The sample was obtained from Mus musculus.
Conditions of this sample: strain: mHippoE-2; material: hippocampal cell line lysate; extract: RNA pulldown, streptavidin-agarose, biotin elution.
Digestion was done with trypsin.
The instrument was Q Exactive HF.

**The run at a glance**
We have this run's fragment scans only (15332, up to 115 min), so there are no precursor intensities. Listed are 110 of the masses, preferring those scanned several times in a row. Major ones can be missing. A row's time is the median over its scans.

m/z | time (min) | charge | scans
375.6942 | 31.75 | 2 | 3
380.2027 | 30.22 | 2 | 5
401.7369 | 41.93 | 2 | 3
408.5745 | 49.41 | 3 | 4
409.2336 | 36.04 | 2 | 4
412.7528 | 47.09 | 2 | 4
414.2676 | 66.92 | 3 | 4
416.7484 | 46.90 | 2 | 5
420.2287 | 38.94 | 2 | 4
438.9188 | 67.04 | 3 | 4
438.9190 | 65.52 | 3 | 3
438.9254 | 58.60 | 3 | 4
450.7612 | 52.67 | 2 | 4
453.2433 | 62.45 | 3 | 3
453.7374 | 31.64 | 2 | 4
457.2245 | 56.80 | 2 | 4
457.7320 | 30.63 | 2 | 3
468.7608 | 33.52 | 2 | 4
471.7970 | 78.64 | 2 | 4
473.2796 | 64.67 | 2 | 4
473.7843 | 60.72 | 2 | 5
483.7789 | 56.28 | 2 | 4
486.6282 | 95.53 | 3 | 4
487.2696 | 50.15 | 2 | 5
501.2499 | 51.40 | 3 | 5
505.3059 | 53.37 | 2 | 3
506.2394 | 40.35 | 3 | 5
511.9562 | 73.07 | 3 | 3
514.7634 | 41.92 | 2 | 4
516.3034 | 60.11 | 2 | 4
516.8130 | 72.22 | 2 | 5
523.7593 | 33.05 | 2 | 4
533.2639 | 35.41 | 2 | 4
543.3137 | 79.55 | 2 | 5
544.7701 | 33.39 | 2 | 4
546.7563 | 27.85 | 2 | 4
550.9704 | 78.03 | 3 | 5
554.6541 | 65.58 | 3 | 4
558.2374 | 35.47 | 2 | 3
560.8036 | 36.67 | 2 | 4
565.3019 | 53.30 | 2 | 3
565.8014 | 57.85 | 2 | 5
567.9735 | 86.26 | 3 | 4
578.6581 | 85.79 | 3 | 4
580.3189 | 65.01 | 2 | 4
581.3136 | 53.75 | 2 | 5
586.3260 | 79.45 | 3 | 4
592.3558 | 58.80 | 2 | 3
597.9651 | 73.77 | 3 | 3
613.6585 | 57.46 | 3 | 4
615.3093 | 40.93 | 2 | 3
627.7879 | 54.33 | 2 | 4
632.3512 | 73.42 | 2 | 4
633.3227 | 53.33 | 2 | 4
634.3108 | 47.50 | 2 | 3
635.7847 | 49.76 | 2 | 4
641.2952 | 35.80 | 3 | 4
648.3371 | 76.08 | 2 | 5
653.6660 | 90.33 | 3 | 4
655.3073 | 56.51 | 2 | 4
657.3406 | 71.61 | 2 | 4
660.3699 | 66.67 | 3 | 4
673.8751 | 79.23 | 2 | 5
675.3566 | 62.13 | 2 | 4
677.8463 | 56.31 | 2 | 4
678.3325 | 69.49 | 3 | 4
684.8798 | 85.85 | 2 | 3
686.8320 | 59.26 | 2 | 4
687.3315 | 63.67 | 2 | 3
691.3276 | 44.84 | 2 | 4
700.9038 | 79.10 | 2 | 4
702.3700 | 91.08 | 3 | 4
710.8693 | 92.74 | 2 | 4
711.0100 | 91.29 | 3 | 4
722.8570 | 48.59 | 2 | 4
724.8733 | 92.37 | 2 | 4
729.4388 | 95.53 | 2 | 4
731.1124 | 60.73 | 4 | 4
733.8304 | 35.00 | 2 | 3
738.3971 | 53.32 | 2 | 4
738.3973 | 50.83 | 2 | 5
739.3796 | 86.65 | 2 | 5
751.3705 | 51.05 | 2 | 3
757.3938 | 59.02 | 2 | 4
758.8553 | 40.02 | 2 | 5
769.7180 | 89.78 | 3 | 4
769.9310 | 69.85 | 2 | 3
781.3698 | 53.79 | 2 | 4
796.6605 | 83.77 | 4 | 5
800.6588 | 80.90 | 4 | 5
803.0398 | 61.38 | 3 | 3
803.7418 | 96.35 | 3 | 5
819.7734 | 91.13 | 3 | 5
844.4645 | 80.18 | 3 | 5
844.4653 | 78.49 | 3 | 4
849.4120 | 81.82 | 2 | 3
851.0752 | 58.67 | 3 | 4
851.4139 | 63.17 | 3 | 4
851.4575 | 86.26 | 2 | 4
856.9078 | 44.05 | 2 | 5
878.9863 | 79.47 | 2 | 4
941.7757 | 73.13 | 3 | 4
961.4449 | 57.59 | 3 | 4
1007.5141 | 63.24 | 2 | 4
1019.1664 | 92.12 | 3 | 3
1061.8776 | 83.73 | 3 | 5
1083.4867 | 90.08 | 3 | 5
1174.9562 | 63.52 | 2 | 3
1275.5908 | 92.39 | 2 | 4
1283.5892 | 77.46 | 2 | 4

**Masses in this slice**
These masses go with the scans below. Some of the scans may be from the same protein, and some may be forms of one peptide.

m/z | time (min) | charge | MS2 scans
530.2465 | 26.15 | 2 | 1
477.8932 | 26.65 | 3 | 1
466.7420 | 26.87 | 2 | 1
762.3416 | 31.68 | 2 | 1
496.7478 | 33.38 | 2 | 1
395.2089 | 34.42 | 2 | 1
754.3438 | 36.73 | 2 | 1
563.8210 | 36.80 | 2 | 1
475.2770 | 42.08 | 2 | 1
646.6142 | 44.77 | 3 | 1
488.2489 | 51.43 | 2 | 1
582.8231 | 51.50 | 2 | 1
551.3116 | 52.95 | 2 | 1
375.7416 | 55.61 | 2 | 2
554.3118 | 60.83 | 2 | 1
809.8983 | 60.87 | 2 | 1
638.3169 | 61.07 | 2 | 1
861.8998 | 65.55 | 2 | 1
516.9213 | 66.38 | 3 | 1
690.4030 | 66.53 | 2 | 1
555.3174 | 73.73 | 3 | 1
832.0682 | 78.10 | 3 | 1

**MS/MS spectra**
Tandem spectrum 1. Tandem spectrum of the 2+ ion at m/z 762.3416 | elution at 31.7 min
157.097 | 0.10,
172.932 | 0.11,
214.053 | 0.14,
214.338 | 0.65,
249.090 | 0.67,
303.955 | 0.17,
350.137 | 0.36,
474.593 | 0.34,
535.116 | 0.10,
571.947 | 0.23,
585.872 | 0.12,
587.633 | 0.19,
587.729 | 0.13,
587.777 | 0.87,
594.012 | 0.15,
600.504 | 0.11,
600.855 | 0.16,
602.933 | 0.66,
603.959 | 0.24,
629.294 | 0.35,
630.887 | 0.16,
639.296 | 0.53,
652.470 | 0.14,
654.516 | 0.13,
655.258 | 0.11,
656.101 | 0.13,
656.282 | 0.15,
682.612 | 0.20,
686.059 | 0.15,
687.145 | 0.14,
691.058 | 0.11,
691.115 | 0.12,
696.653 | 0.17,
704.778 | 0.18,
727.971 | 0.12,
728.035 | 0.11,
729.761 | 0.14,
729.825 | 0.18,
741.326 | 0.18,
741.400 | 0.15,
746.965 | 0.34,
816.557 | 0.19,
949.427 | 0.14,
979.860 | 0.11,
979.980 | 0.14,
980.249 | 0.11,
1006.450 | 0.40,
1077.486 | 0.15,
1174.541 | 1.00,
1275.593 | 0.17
Top candidate: TM[+15.9949]TPAGGSGGGLSDSGR, 90%
Source protein: Leucine zipper putative tumor suppressor 3 (Lzts3, A2AHG0)
Assigned peaks:
949.427  y11
1006.450  y12
1077.486  y13
1174.541  y14
587.777  y14++
1275.593  y15
249.090  b2
350.137  b3
629.294  y15-H2O++

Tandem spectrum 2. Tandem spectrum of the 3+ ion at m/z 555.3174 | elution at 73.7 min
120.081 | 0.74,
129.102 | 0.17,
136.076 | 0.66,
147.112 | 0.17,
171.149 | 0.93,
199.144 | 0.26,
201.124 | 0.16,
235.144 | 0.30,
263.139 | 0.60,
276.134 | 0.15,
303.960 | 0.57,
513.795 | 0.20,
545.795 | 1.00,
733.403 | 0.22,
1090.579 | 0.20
Top candidate: VVYVLPM[+15.9949]LTIKEDK, 90%
Source protein: Leucine--tRNA ligase, cytoplasmic (Lars1, Q8BMJ2)
Assigned peaks:
147.112  y1
733.403  y6
1090.579  y9
545.795  y9++
199.144  b2
129.102  y1-H2O
513.795  y9-CH4SO++
171.149  a2
235.144  VY-CO internal
263.139  VY internal
136.076  imm Y

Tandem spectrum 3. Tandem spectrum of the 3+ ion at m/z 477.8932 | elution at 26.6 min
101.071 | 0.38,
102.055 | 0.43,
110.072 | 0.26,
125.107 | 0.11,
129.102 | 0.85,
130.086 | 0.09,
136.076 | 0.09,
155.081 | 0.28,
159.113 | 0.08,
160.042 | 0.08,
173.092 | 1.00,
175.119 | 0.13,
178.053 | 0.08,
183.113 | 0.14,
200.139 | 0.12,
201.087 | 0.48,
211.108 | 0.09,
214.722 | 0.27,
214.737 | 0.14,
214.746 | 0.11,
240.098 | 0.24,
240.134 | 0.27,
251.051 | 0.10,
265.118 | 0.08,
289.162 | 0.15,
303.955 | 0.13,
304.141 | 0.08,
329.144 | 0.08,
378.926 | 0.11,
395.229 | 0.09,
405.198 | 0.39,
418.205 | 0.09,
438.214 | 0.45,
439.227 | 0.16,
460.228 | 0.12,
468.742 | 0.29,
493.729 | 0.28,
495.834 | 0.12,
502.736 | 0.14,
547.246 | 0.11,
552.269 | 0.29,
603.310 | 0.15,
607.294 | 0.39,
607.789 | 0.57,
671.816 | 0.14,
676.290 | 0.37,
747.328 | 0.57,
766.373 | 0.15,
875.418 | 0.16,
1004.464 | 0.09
Top candidate: AEQVEKAEEENR, 99%
Source protein: GRB10-interacting GYF protein 2 (Gigyf2, Q6Y7W8)
Assigned peaks:
175.119  y1
289.162  y2
418.205  y3
547.246  y4
676.290  y5
747.328  y6
875.418  y7
438.214  y7++
1004.464  y8
502.736  y8++
552.269  y9++
201.087  b2
329.144  b3
265.118  y4-H2O++
493.729  y8-H2O++
607.294  y10-H2O++
607.789  y10-NH3++
671.816  y11-H2O++
173.092  a2
200.139  KA internal
101.071  imm Q
102.055  imm E

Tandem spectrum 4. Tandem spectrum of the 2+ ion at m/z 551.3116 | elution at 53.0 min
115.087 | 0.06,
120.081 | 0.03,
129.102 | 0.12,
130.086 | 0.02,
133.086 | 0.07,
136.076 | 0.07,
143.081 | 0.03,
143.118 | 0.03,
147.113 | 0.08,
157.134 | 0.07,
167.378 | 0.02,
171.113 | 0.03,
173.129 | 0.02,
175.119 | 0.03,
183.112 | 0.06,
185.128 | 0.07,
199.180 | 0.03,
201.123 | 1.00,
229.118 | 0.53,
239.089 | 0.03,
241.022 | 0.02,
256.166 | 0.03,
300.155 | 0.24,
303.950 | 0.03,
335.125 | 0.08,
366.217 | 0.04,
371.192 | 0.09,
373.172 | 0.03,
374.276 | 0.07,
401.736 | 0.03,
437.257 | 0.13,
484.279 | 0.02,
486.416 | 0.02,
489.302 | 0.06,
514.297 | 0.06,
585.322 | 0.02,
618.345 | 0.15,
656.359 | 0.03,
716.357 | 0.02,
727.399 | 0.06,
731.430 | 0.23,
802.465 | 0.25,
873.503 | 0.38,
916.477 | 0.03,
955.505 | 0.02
Top candidate: DLAALEDKVK, 99%
Source protein: Spectrin alpha chain, non-erythrocytic 1 (Sptan1, P16546)
Assigned peaks:
147.113  y1
374.276  y3
489.302  y4
618.345  y5
731.430  y6
366.217  y6++
802.465  y7
401.736  y7++
873.503  y8
437.257  y8++
229.118  b2
300.155  b3
371.192  b4
484.279  b5
955.505  b9
129.102  y1-H2O
130.086  y1-NH3
201.123  a2
115.087  AA-CO internal
143.081  AA internal
157.134  LA-CO internal
185.128  LA internal
256.166  LAA internal
373.172  EDK internal

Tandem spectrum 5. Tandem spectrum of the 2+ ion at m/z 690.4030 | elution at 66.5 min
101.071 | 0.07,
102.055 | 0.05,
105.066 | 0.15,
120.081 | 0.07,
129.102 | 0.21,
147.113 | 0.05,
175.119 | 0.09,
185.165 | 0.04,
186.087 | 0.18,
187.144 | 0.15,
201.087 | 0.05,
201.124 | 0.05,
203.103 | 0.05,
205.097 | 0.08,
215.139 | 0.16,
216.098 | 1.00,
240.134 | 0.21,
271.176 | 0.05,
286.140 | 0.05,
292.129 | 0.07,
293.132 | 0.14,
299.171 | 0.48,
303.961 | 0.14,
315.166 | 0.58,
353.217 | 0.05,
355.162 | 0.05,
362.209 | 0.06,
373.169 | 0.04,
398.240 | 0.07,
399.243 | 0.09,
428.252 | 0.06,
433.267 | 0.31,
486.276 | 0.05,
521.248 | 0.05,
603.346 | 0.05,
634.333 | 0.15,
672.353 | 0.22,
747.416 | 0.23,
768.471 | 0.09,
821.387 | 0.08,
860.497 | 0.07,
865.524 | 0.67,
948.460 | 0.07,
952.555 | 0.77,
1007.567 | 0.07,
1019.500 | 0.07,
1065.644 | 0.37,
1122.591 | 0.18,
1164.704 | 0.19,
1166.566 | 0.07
Top candidate: SQVISPPLAQAIR, 99%
Source protein: Lamina-associated polypeptide 2, isoforms alpha/zeta (Tmpo, Q61033)
Assigned peaks:
175.119  y1
768.471  y7
865.524  y8
433.267  y8++
952.555  y9
1065.644  y10
1164.704  y11
216.098  b2
315.166  b3
428.252  b4
271.176  y2-NH3
201.124  IS internal
101.071  imm Q
Probably mixed in: TLFATEDSLEVR, charge 2, m/z 690.85; its peaks: b2 215.139, b3 362.209, y5 603.346, y8 948.460, y9 1019.500, y10 1166.566

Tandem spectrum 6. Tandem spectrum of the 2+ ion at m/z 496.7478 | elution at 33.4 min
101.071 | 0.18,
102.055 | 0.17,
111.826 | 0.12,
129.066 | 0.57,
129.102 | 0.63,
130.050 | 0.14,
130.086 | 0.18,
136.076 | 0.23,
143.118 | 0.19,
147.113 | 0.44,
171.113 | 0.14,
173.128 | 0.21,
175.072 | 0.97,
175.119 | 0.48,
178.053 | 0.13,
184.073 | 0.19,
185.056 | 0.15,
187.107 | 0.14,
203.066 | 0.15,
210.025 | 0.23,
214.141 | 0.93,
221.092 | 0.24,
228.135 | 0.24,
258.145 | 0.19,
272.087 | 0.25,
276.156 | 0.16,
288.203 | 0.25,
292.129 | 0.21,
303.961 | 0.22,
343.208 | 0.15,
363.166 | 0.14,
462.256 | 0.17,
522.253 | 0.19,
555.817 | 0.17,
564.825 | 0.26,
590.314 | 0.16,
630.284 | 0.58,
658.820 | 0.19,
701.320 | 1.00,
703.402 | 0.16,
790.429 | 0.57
Top candidate: DSSLQSVEK, 99%
Source protein: Centromere-associated protein E (Cenpe, Q6RT24)
Assigned peaks:
147.113  y1
276.156  y2
462.256  y4
590.314  y5
703.402  y6
790.429  y7
203.066  b2
129.102  y1-H2O
130.086  y1-NH3
258.145  y2-H2O
185.056  b2-H2O
272.087  b3-H2O
175.072  a2
101.071  imm Q
102.055  imm E

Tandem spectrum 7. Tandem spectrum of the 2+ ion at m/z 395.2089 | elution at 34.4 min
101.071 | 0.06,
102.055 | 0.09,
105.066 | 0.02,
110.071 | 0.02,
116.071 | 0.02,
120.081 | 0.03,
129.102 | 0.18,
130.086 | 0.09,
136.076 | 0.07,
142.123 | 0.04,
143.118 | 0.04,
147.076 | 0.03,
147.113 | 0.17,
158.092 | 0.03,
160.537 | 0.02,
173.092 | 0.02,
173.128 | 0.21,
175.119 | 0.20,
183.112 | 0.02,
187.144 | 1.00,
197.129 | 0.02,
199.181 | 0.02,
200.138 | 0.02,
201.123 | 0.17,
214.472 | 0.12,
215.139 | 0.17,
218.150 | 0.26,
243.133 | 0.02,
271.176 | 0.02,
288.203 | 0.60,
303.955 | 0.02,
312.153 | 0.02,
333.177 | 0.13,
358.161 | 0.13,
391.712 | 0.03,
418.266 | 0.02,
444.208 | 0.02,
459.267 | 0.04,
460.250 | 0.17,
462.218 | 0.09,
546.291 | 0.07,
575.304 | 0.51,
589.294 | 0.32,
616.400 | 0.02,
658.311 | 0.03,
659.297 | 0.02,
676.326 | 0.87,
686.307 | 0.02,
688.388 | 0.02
Top candidate: ISEGDLR, 95%
Source protein: Replication factor C subunit 4 (Rfc4, Q99J62)
Assigned peaks:
175.119  y1
288.203  y2
460.250  y4
589.294  y5
676.326  y6
201.123  b2
158.092  y1-NH3
271.176  y2-NH3
658.311  y6-H2O
659.297  y6-NH3
183.112  b2-H2O
312.153  b3-H2O
173.128  a2
102.055  imm E
Probably mixed in: TIIEDAK, charge 2, m/z 395.22; its peaks: y1 147.113, b2 215.139, y2 218.150, y3 333.177, y4 462.218, y5 575.304, y6 688.388

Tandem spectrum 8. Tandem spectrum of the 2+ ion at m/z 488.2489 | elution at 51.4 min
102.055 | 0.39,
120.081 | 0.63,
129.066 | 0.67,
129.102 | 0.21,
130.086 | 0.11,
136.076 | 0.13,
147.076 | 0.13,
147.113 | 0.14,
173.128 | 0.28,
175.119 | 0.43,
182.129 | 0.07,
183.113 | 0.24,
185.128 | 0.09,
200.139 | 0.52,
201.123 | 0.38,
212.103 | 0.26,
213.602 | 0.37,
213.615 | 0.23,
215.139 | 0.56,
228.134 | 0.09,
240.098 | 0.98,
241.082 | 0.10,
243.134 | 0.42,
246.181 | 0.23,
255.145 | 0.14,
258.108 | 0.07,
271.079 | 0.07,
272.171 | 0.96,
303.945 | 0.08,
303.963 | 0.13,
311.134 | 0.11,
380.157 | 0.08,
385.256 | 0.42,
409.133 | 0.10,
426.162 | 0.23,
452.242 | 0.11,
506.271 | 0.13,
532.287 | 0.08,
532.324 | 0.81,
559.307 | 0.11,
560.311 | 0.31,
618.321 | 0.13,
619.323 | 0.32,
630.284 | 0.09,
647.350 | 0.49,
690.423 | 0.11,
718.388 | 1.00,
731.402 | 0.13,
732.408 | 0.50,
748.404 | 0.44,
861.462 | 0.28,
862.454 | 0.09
Top candidate: EQADFLPR, 99%
Source protein: Leucine zipper putative tumor suppressor 3 (Lzts3, A2AHG0)
Assigned peaks:
175.119  y1
272.171  y2
385.256  y3
532.324  y4
647.350  y5
718.388  y6
258.108  b2
255.145  y2-NH3
240.098  b2-H2O
241.082  b2-NH3
311.134  b3-H2O
426.162  b4-H2O
102.055  a1
120.081  imm F

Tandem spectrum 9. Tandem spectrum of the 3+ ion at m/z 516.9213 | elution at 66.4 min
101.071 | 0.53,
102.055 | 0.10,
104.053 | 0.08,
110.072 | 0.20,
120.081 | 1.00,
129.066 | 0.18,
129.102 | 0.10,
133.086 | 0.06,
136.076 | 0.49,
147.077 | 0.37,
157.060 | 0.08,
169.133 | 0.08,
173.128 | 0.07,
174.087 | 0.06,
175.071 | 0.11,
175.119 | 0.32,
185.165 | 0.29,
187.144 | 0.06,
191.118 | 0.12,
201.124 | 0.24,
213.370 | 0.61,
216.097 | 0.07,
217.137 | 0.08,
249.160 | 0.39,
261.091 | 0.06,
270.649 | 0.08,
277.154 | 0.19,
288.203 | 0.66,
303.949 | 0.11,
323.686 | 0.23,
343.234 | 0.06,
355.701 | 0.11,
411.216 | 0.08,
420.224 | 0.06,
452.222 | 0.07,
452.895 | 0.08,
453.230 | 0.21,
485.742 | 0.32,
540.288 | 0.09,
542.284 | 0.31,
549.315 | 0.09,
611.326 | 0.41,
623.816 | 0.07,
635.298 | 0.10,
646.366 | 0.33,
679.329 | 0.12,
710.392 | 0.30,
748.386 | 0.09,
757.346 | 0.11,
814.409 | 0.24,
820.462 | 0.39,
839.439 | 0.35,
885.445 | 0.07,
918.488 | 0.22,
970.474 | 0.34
Top candidate: SSQYLMEVAHDLR, 99%
Source protein: Leucine--tRNA ligase, cytoplasmic (Lars1, Q8BMJ2)
Assigned peaks:
175.119  y1
288.203  y2
540.288  y4
270.649  y4++
611.326  y5
710.392  y6
355.701  y6++
839.439  y7
420.224  y7++
970.474  y8
485.742  y8++
542.284  y9++
623.816  y10++
175.071  b2
411.216  y7-H2O++
679.329  y11-NH3++
157.060  b2-H2O
147.077  a2
216.097  SQ internal
249.160  YL-CO internal
261.091  ME internal
277.154  YL internal
101.071  imm Q
102.055  imm E
104.053  imm M
110.072  imm H
136.076  imm Y

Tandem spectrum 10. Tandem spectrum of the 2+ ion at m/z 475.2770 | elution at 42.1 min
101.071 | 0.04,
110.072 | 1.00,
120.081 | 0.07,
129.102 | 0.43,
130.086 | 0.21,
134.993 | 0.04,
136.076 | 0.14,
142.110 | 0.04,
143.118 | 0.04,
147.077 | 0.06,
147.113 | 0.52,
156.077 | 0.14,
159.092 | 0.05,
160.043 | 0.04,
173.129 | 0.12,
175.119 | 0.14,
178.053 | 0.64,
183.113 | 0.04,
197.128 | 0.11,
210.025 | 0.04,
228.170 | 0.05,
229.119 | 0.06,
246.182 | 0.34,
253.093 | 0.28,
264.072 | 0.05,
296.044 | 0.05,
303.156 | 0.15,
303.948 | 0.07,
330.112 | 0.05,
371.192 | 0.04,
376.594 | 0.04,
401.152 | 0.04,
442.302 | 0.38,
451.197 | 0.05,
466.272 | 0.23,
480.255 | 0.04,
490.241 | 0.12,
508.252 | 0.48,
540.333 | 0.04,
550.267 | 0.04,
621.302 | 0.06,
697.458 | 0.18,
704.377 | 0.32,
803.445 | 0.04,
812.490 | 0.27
Top candidate: HN[+0.9840]GVVPVVK, 99%
Source protein: Leucine--tRNA ligase, cytoplasmic (Lars1, Q8BMJ2)
Assigned peaks:
147.113  y1
246.182  y2
442.302  y4
697.458  y7
812.490  y8
253.093  b2
508.252  b5
303.156  b6++
704.377  b7
803.445  b8
129.102  y1-H2O
130.086  y1-NH3
228.170  y2-H2O
490.241  b5-H2O
480.255  a5
466.272  parent-H2O++
197.128  VP internal
371.192  N[+0.9840]GVV internal
110.072  imm H

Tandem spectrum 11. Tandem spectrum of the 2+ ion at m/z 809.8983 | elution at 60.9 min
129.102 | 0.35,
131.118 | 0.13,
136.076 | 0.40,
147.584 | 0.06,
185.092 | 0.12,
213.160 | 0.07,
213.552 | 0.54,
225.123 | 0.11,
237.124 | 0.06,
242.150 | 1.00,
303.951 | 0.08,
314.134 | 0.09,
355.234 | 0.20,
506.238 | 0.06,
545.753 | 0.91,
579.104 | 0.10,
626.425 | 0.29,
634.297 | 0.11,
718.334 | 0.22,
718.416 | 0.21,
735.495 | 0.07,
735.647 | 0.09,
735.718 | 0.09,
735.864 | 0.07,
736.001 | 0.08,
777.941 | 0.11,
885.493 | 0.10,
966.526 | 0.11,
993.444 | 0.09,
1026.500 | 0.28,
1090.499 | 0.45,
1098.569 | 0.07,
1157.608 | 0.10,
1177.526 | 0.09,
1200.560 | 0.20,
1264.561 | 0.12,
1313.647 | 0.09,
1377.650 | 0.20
Top candidate: LQISSPPFDQPM[+15.9949]SR, 99%
Source protein: Cyclin-dependent kinase 17 (Cdk17, Q8K0D0)
Assigned peaks:
506.238  y4
634.297  y5
993.444  y8
1090.499  y9
545.753  y9++
1177.526  y10
1264.561  y11
1377.650  y12
242.150  b2
355.234  b3
1026.500  y9-CH4SO
1200.560  y11-CH4SO
1313.647  y12-CH4SO
225.123  b2-NH3
185.092  SP internal

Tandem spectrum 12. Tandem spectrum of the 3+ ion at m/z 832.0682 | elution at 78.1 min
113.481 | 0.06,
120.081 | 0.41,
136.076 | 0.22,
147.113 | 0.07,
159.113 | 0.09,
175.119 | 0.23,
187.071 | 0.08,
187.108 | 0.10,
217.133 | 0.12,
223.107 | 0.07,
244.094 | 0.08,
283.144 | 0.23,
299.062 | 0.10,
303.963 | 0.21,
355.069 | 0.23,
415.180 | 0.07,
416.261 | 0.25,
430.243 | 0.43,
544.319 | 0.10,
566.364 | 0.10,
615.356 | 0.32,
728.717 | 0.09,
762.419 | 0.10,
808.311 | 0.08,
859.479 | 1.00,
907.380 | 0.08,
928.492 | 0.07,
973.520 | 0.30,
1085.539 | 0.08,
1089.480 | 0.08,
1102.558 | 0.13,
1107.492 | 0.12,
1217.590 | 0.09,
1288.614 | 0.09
Top candidate: VSN[+0.9840]GAGSM[+15.9949]SVSLVADENPFAQGALR, 80% / something unlisted, 20%
Source protein: Gelsolin (Gsn, P13020), if the peptide is right
Assigned peaks:
175.119  y1
416.261  y4
544.319  y5
615.356  y6
762.419  y7
859.479  y8
430.243  y8++
973.520  y9
1102.558  y10
1217.590  y11
1288.614  y12
187.108  b2
808.311  b9
907.380  b10
1107.492  b12
1085.539  y10-NH3
1089.480  b12-H2O
159.113  a2
187.071  AD internal
244.094  EN internal
415.180  VADE internal
120.081  imm F

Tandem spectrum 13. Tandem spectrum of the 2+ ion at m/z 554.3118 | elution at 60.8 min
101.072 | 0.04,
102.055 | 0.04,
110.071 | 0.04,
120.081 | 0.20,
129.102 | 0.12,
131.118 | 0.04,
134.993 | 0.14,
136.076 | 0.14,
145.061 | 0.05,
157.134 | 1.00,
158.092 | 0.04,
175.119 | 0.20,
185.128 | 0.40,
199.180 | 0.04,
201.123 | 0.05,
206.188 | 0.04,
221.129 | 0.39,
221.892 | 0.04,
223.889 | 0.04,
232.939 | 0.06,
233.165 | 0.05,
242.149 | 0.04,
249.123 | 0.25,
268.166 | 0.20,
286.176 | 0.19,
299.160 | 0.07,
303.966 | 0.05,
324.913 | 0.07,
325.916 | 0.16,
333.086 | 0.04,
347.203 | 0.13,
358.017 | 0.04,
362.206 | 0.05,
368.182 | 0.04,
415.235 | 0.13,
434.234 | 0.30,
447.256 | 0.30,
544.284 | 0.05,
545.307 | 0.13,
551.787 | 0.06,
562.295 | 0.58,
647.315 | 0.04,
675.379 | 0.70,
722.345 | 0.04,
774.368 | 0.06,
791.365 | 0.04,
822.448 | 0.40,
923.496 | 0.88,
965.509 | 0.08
Top candidate: AITFLQSATR, 99%
Source protein: Replication factor C subunit 4 (Rfc4, Q99J62)
Assigned peaks:
175.119  y1
347.203  y3
434.234  y4
562.295  y5
675.379  y6
822.448  y7
923.496  y8
185.128  b2
286.176  b3
158.092  y1-NH3
544.284  y5-H2O
268.166  b3-H2O
415.235  b4-H2O
157.134  a2
545.307  parent-H2O++
221.129  TF-CO internal
242.149  LQ internal
249.123  TF internal
362.206  ITF internal
101.072  imm Q
120.081  imm F

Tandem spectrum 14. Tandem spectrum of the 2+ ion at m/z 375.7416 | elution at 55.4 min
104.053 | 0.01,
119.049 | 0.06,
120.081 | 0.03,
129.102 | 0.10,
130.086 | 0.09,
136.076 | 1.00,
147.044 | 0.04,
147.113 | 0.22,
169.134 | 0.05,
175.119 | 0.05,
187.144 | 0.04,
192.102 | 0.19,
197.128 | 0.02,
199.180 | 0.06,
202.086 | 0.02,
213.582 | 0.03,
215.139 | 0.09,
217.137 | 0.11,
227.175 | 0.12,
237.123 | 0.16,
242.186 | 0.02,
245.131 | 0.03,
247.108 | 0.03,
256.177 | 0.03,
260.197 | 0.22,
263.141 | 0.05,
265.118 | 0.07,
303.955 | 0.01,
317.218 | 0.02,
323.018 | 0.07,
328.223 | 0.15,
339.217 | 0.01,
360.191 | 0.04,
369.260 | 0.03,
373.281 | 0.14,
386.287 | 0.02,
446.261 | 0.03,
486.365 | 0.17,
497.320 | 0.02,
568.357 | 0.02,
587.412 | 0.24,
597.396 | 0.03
Top candidate: none found

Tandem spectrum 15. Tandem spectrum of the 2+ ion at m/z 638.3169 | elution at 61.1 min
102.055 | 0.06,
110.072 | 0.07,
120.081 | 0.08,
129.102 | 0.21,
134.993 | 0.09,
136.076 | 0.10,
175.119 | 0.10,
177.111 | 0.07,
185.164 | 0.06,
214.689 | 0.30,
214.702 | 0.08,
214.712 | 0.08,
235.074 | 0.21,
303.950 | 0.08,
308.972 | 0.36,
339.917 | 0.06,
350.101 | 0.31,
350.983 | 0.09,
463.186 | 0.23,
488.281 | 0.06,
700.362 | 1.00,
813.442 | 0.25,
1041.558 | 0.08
Top candidate: M[+15.9949]SDLIPDEALR, 99%
Source protein: E3 SUMO-protein ligase NSE2 (Nsmce2, Q91VT1)
Assigned peaks:
175.119  y1
488.281  y4
700.362  y6
813.442  y7
1041.558  y9
235.074  b2
350.101  b3
463.186  b4
102.055  imm E

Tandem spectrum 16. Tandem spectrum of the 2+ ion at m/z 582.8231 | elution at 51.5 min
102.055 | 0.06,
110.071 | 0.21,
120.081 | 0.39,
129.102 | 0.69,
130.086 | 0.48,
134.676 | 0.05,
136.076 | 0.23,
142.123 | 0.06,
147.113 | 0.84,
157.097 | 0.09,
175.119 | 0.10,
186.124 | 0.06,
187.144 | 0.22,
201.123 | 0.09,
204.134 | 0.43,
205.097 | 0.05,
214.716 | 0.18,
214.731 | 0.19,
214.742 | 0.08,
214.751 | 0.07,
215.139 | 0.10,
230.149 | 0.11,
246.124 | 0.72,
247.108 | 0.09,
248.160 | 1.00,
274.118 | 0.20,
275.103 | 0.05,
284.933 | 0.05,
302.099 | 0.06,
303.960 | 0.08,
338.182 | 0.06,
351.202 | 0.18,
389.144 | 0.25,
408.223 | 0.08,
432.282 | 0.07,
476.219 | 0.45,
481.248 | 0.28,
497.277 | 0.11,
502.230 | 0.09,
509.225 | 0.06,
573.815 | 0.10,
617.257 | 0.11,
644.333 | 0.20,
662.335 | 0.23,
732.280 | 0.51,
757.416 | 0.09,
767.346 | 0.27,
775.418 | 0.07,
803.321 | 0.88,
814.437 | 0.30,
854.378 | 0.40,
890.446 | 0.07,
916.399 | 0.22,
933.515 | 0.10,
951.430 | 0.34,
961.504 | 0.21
Top candidate: RASLSEIGFGK, 99%
Source protein: Cyclin-dependent kinase 17 (Cdk17, Q8K0D0)
Assigned peaks:
147.113  y1
204.134  y2
351.202  y3
408.223  y4
644.333  b6
757.416  b7
814.437  b8
961.504  b9
129.102  y1-H2O
130.086  y1-NH3
186.124  y2-H2O
497.277  b5-H2O
933.515  a9
573.815  parent-H2O++
102.055  imm E
120.081  imm F

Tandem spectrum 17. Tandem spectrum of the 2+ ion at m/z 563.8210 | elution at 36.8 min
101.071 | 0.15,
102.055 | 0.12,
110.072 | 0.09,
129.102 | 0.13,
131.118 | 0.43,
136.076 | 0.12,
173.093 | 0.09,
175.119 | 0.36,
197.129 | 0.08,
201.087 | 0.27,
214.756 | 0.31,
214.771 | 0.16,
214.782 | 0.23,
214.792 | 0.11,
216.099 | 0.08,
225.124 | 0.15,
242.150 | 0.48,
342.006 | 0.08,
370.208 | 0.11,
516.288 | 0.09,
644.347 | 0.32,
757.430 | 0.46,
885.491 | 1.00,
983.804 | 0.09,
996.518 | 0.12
Top candidate: LQQLQNQVR, 99%
Source protein: Palladin (Palld, Q9ET54)
Assigned peaks:
175.119  y1
516.288  y4
644.347  y5
757.430  y6
885.491  y7
242.150  b2
370.208  b3
996.518  y8-NH3
225.124  b2-NH3
101.071  imm Q

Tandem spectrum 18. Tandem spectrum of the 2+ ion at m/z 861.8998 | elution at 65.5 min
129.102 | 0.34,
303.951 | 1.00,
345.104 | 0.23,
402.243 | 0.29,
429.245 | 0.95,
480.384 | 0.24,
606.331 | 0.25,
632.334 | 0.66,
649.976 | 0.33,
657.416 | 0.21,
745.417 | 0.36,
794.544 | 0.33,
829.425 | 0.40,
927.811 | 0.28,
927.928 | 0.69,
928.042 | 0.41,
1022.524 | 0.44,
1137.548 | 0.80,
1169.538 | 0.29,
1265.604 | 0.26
Top candidate: KWQGETQEFC[+57.0215]PNAK, 60% / something unlisted, 40%
Source protein: Rho-related GTP-binding protein RhoN (Rnd2, Q9QYM5), if the peptide is right
Assigned peaks:
429.245  y4
129.102  y1-H2O

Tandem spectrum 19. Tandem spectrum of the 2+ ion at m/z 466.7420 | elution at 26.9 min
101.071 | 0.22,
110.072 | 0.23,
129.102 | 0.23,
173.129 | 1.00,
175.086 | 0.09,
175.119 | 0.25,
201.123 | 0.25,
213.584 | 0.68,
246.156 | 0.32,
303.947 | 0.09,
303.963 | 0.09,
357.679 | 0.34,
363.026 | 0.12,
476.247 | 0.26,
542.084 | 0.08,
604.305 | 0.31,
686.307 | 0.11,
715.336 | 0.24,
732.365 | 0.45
Top candidate: SLQQTEAR, 99%
Source protein: Centromere-associated protein E (Cenpe, Q6RT24)
Assigned peaks:
175.119  y1
246.156  y2
476.247  y4
604.305  y5
732.365  y6
201.123  b2
715.336  y6-NH3
357.679  y6-H2O++
173.129  a2
101.071  imm Q

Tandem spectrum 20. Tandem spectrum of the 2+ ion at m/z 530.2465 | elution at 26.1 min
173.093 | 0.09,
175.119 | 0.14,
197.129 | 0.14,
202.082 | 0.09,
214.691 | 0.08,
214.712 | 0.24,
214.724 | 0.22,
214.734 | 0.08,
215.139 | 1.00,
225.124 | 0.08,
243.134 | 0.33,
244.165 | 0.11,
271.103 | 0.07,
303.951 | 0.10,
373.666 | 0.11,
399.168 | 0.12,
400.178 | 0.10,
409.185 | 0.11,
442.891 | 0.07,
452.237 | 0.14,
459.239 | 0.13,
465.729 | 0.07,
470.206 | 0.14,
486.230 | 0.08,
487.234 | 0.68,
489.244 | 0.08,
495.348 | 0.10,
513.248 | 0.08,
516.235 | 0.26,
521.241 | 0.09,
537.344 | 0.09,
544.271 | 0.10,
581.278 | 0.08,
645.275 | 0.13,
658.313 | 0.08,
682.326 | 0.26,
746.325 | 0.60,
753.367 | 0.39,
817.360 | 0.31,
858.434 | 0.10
Top candidate: ELATEGM[+15.9949]HR, 99%
Source protein: Leucine--tRNA ligase, cytoplasmic (Lars1, Q8BMJ2)
Assigned peaks:
175.119  y1
516.235  y4
645.275  y5
746.325  y6
373.666  y6++
817.360  y7
409.185  y7++
465.729  y8++
243.134  b2
452.237  y4-CH4SO
581.278  y5-CH4SO
682.326  y6-CH4SO
753.367  y7-CH4SO
400.178  y7-H2O++
225.124  b2-H2O
215.139  a2
521.241  parent-H2O++
173.093  AT internal

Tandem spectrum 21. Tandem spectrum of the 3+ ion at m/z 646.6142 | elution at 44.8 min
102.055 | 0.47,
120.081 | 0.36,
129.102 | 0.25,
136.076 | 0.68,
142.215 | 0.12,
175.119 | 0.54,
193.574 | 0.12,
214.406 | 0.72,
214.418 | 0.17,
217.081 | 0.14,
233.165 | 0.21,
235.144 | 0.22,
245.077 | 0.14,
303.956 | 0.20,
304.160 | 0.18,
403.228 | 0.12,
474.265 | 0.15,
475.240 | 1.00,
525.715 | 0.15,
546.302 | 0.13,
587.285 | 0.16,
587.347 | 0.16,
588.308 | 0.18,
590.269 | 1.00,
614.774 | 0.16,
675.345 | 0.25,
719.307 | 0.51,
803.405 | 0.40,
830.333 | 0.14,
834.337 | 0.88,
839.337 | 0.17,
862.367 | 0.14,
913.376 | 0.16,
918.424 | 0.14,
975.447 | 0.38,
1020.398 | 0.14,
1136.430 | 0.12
Top candidate: IFREEQN[+0.9840]GEDEDGGWR, 99%
Source protein: GRB10-interacting GYF protein 2 (Gigyf2, Q6Y7W8)
Assigned peaks:
175.119  y1
475.240  y4
590.269  y5
719.307  y6
834.337  y7
1020.398  y9
839.337  y14++
546.302  b4
675.345  b5
803.405  b6
918.424  b7
975.447  b8
830.333  y14-H2O++
233.165  a2
217.081  ED-CO internal
245.077  ED internal
102.055  imm E
120.081  imm F

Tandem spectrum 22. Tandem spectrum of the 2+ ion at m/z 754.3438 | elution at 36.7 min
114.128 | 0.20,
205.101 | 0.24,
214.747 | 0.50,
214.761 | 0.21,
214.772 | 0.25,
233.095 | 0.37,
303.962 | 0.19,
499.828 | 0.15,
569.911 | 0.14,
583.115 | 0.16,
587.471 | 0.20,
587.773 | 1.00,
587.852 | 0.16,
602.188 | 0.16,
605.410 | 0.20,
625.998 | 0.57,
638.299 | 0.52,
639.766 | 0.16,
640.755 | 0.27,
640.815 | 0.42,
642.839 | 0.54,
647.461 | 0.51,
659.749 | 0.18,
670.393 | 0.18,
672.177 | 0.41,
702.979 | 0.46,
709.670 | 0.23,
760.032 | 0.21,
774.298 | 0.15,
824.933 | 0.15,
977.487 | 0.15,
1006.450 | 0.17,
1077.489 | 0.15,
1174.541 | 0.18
Relative to scan 1, this peptide measures about 16.00 Da lighter. The peaks in common include that scan's y12, y13, y14 and y14++. Moved by the same mass: that scan's b2 to 233.095.
Top candidate: TMTPAGGSGGGLSDSGR, 90%
Source protein: Leucine zipper putative tumor suppressor 3 (Lzts3, A2AHG0)
Assigned peaks:
1006.450  y12
1077.489  y13
1174.541  y14
587.773  y14++
638.299  y15++
233.095  b2
205.101  a2

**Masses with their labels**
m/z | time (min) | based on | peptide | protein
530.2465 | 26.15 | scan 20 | ELATEGM[+15.9949]HR | Lars1
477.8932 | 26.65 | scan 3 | AEQVEKAEEENR | Gigyf2
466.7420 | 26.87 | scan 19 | SLQQTEAR | Cenpe
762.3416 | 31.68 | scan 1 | TM[+15.9949]TPAGGSGGGLSDSGR | Lzts3
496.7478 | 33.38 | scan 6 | DSSLQSVEK | Cenpe
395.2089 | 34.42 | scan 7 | ISEGDLR | Rfc4
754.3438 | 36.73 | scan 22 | TMTPAGGSGGGLSDSGR | Lzts3
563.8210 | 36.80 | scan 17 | LQQLQNQVR | Palld
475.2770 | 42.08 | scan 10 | HN[+0.9840]GVVPVVK | Lars1
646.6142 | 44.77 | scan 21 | IFREEQN[+0.9840]GEDEDGGWR | Gigyf2
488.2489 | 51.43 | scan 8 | EQADFLPR | Lzts3
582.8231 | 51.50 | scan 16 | RASLSEIGFGK | Cdk17
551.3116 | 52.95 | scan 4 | DLAALEDKVK | Sptan1
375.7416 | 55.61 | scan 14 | not assigned | -
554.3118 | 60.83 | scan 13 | AITFLQSATR | Rfc4
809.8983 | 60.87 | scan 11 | LQISSPPFDQPM[+15.9949]SR | Cdk17
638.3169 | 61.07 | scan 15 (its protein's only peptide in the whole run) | M[+15.9949]SDLIPDEALR | Nsmce2 (rests on one peptide)
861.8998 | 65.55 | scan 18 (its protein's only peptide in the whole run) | KWQGETQEFC[+57.0215]PNAK (uncertain) | Rnd2, if the peptide is right (rests on one peptide)
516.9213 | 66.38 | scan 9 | SSQYLMEVAHDLR | Lars1
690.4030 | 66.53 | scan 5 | SQVISPPLAQAIR | Tmpo
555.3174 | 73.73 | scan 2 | VVYVLPM[+15.9949]LTIKEDK | Lars1
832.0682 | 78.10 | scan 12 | VSN[+0.9840]GAGSM[+15.9949]SVSLVADENPFAQGALR (uncertain) | Gsn, if the peptide is right

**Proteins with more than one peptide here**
- Scans 1, 8 and 22: 2 peptides of Leucine zipper putative tumor suppressor 3 (Lzts3, A2AHG0). These scans cover residues 235-251 and 454-461 of its 700 residues.
- Scans 2, 9, 10 and 20: 4 peptides of Leucine--tRNA ligase, cytoplasmic (Lars1, Q8BMJ2). These scans cover residues 344-352, 373-386, 839-847 and 900-912 of its 1178 residues.
- Scans 3 and 21: 2 peptides of GRB10-interacting GYF protein 2 (Gigyf2, Q6Y7W8). These scans cover residues 207-222 and 403-414 of its 1291 residues.
- Scans 6 and 19: 2 peptides of Centromere-associated protein E (Cenpe, Q6RT24). These scans cover residues 900-908 and 1756-1763 of its 2474 residues.
- Scans 7 and 13: 2 peptides of Replication factor C subunit 4 (Rfc4, Q99J62). These scans cover residues 233-239 and 241-250 of its 364 residues.
- Scans 11 and 16: 2 peptides of Cyclin-dependent kinase 17 (Cdk17, Q8K0D0). These scans cover residues 161-174 and 178-188 of its 523 residues.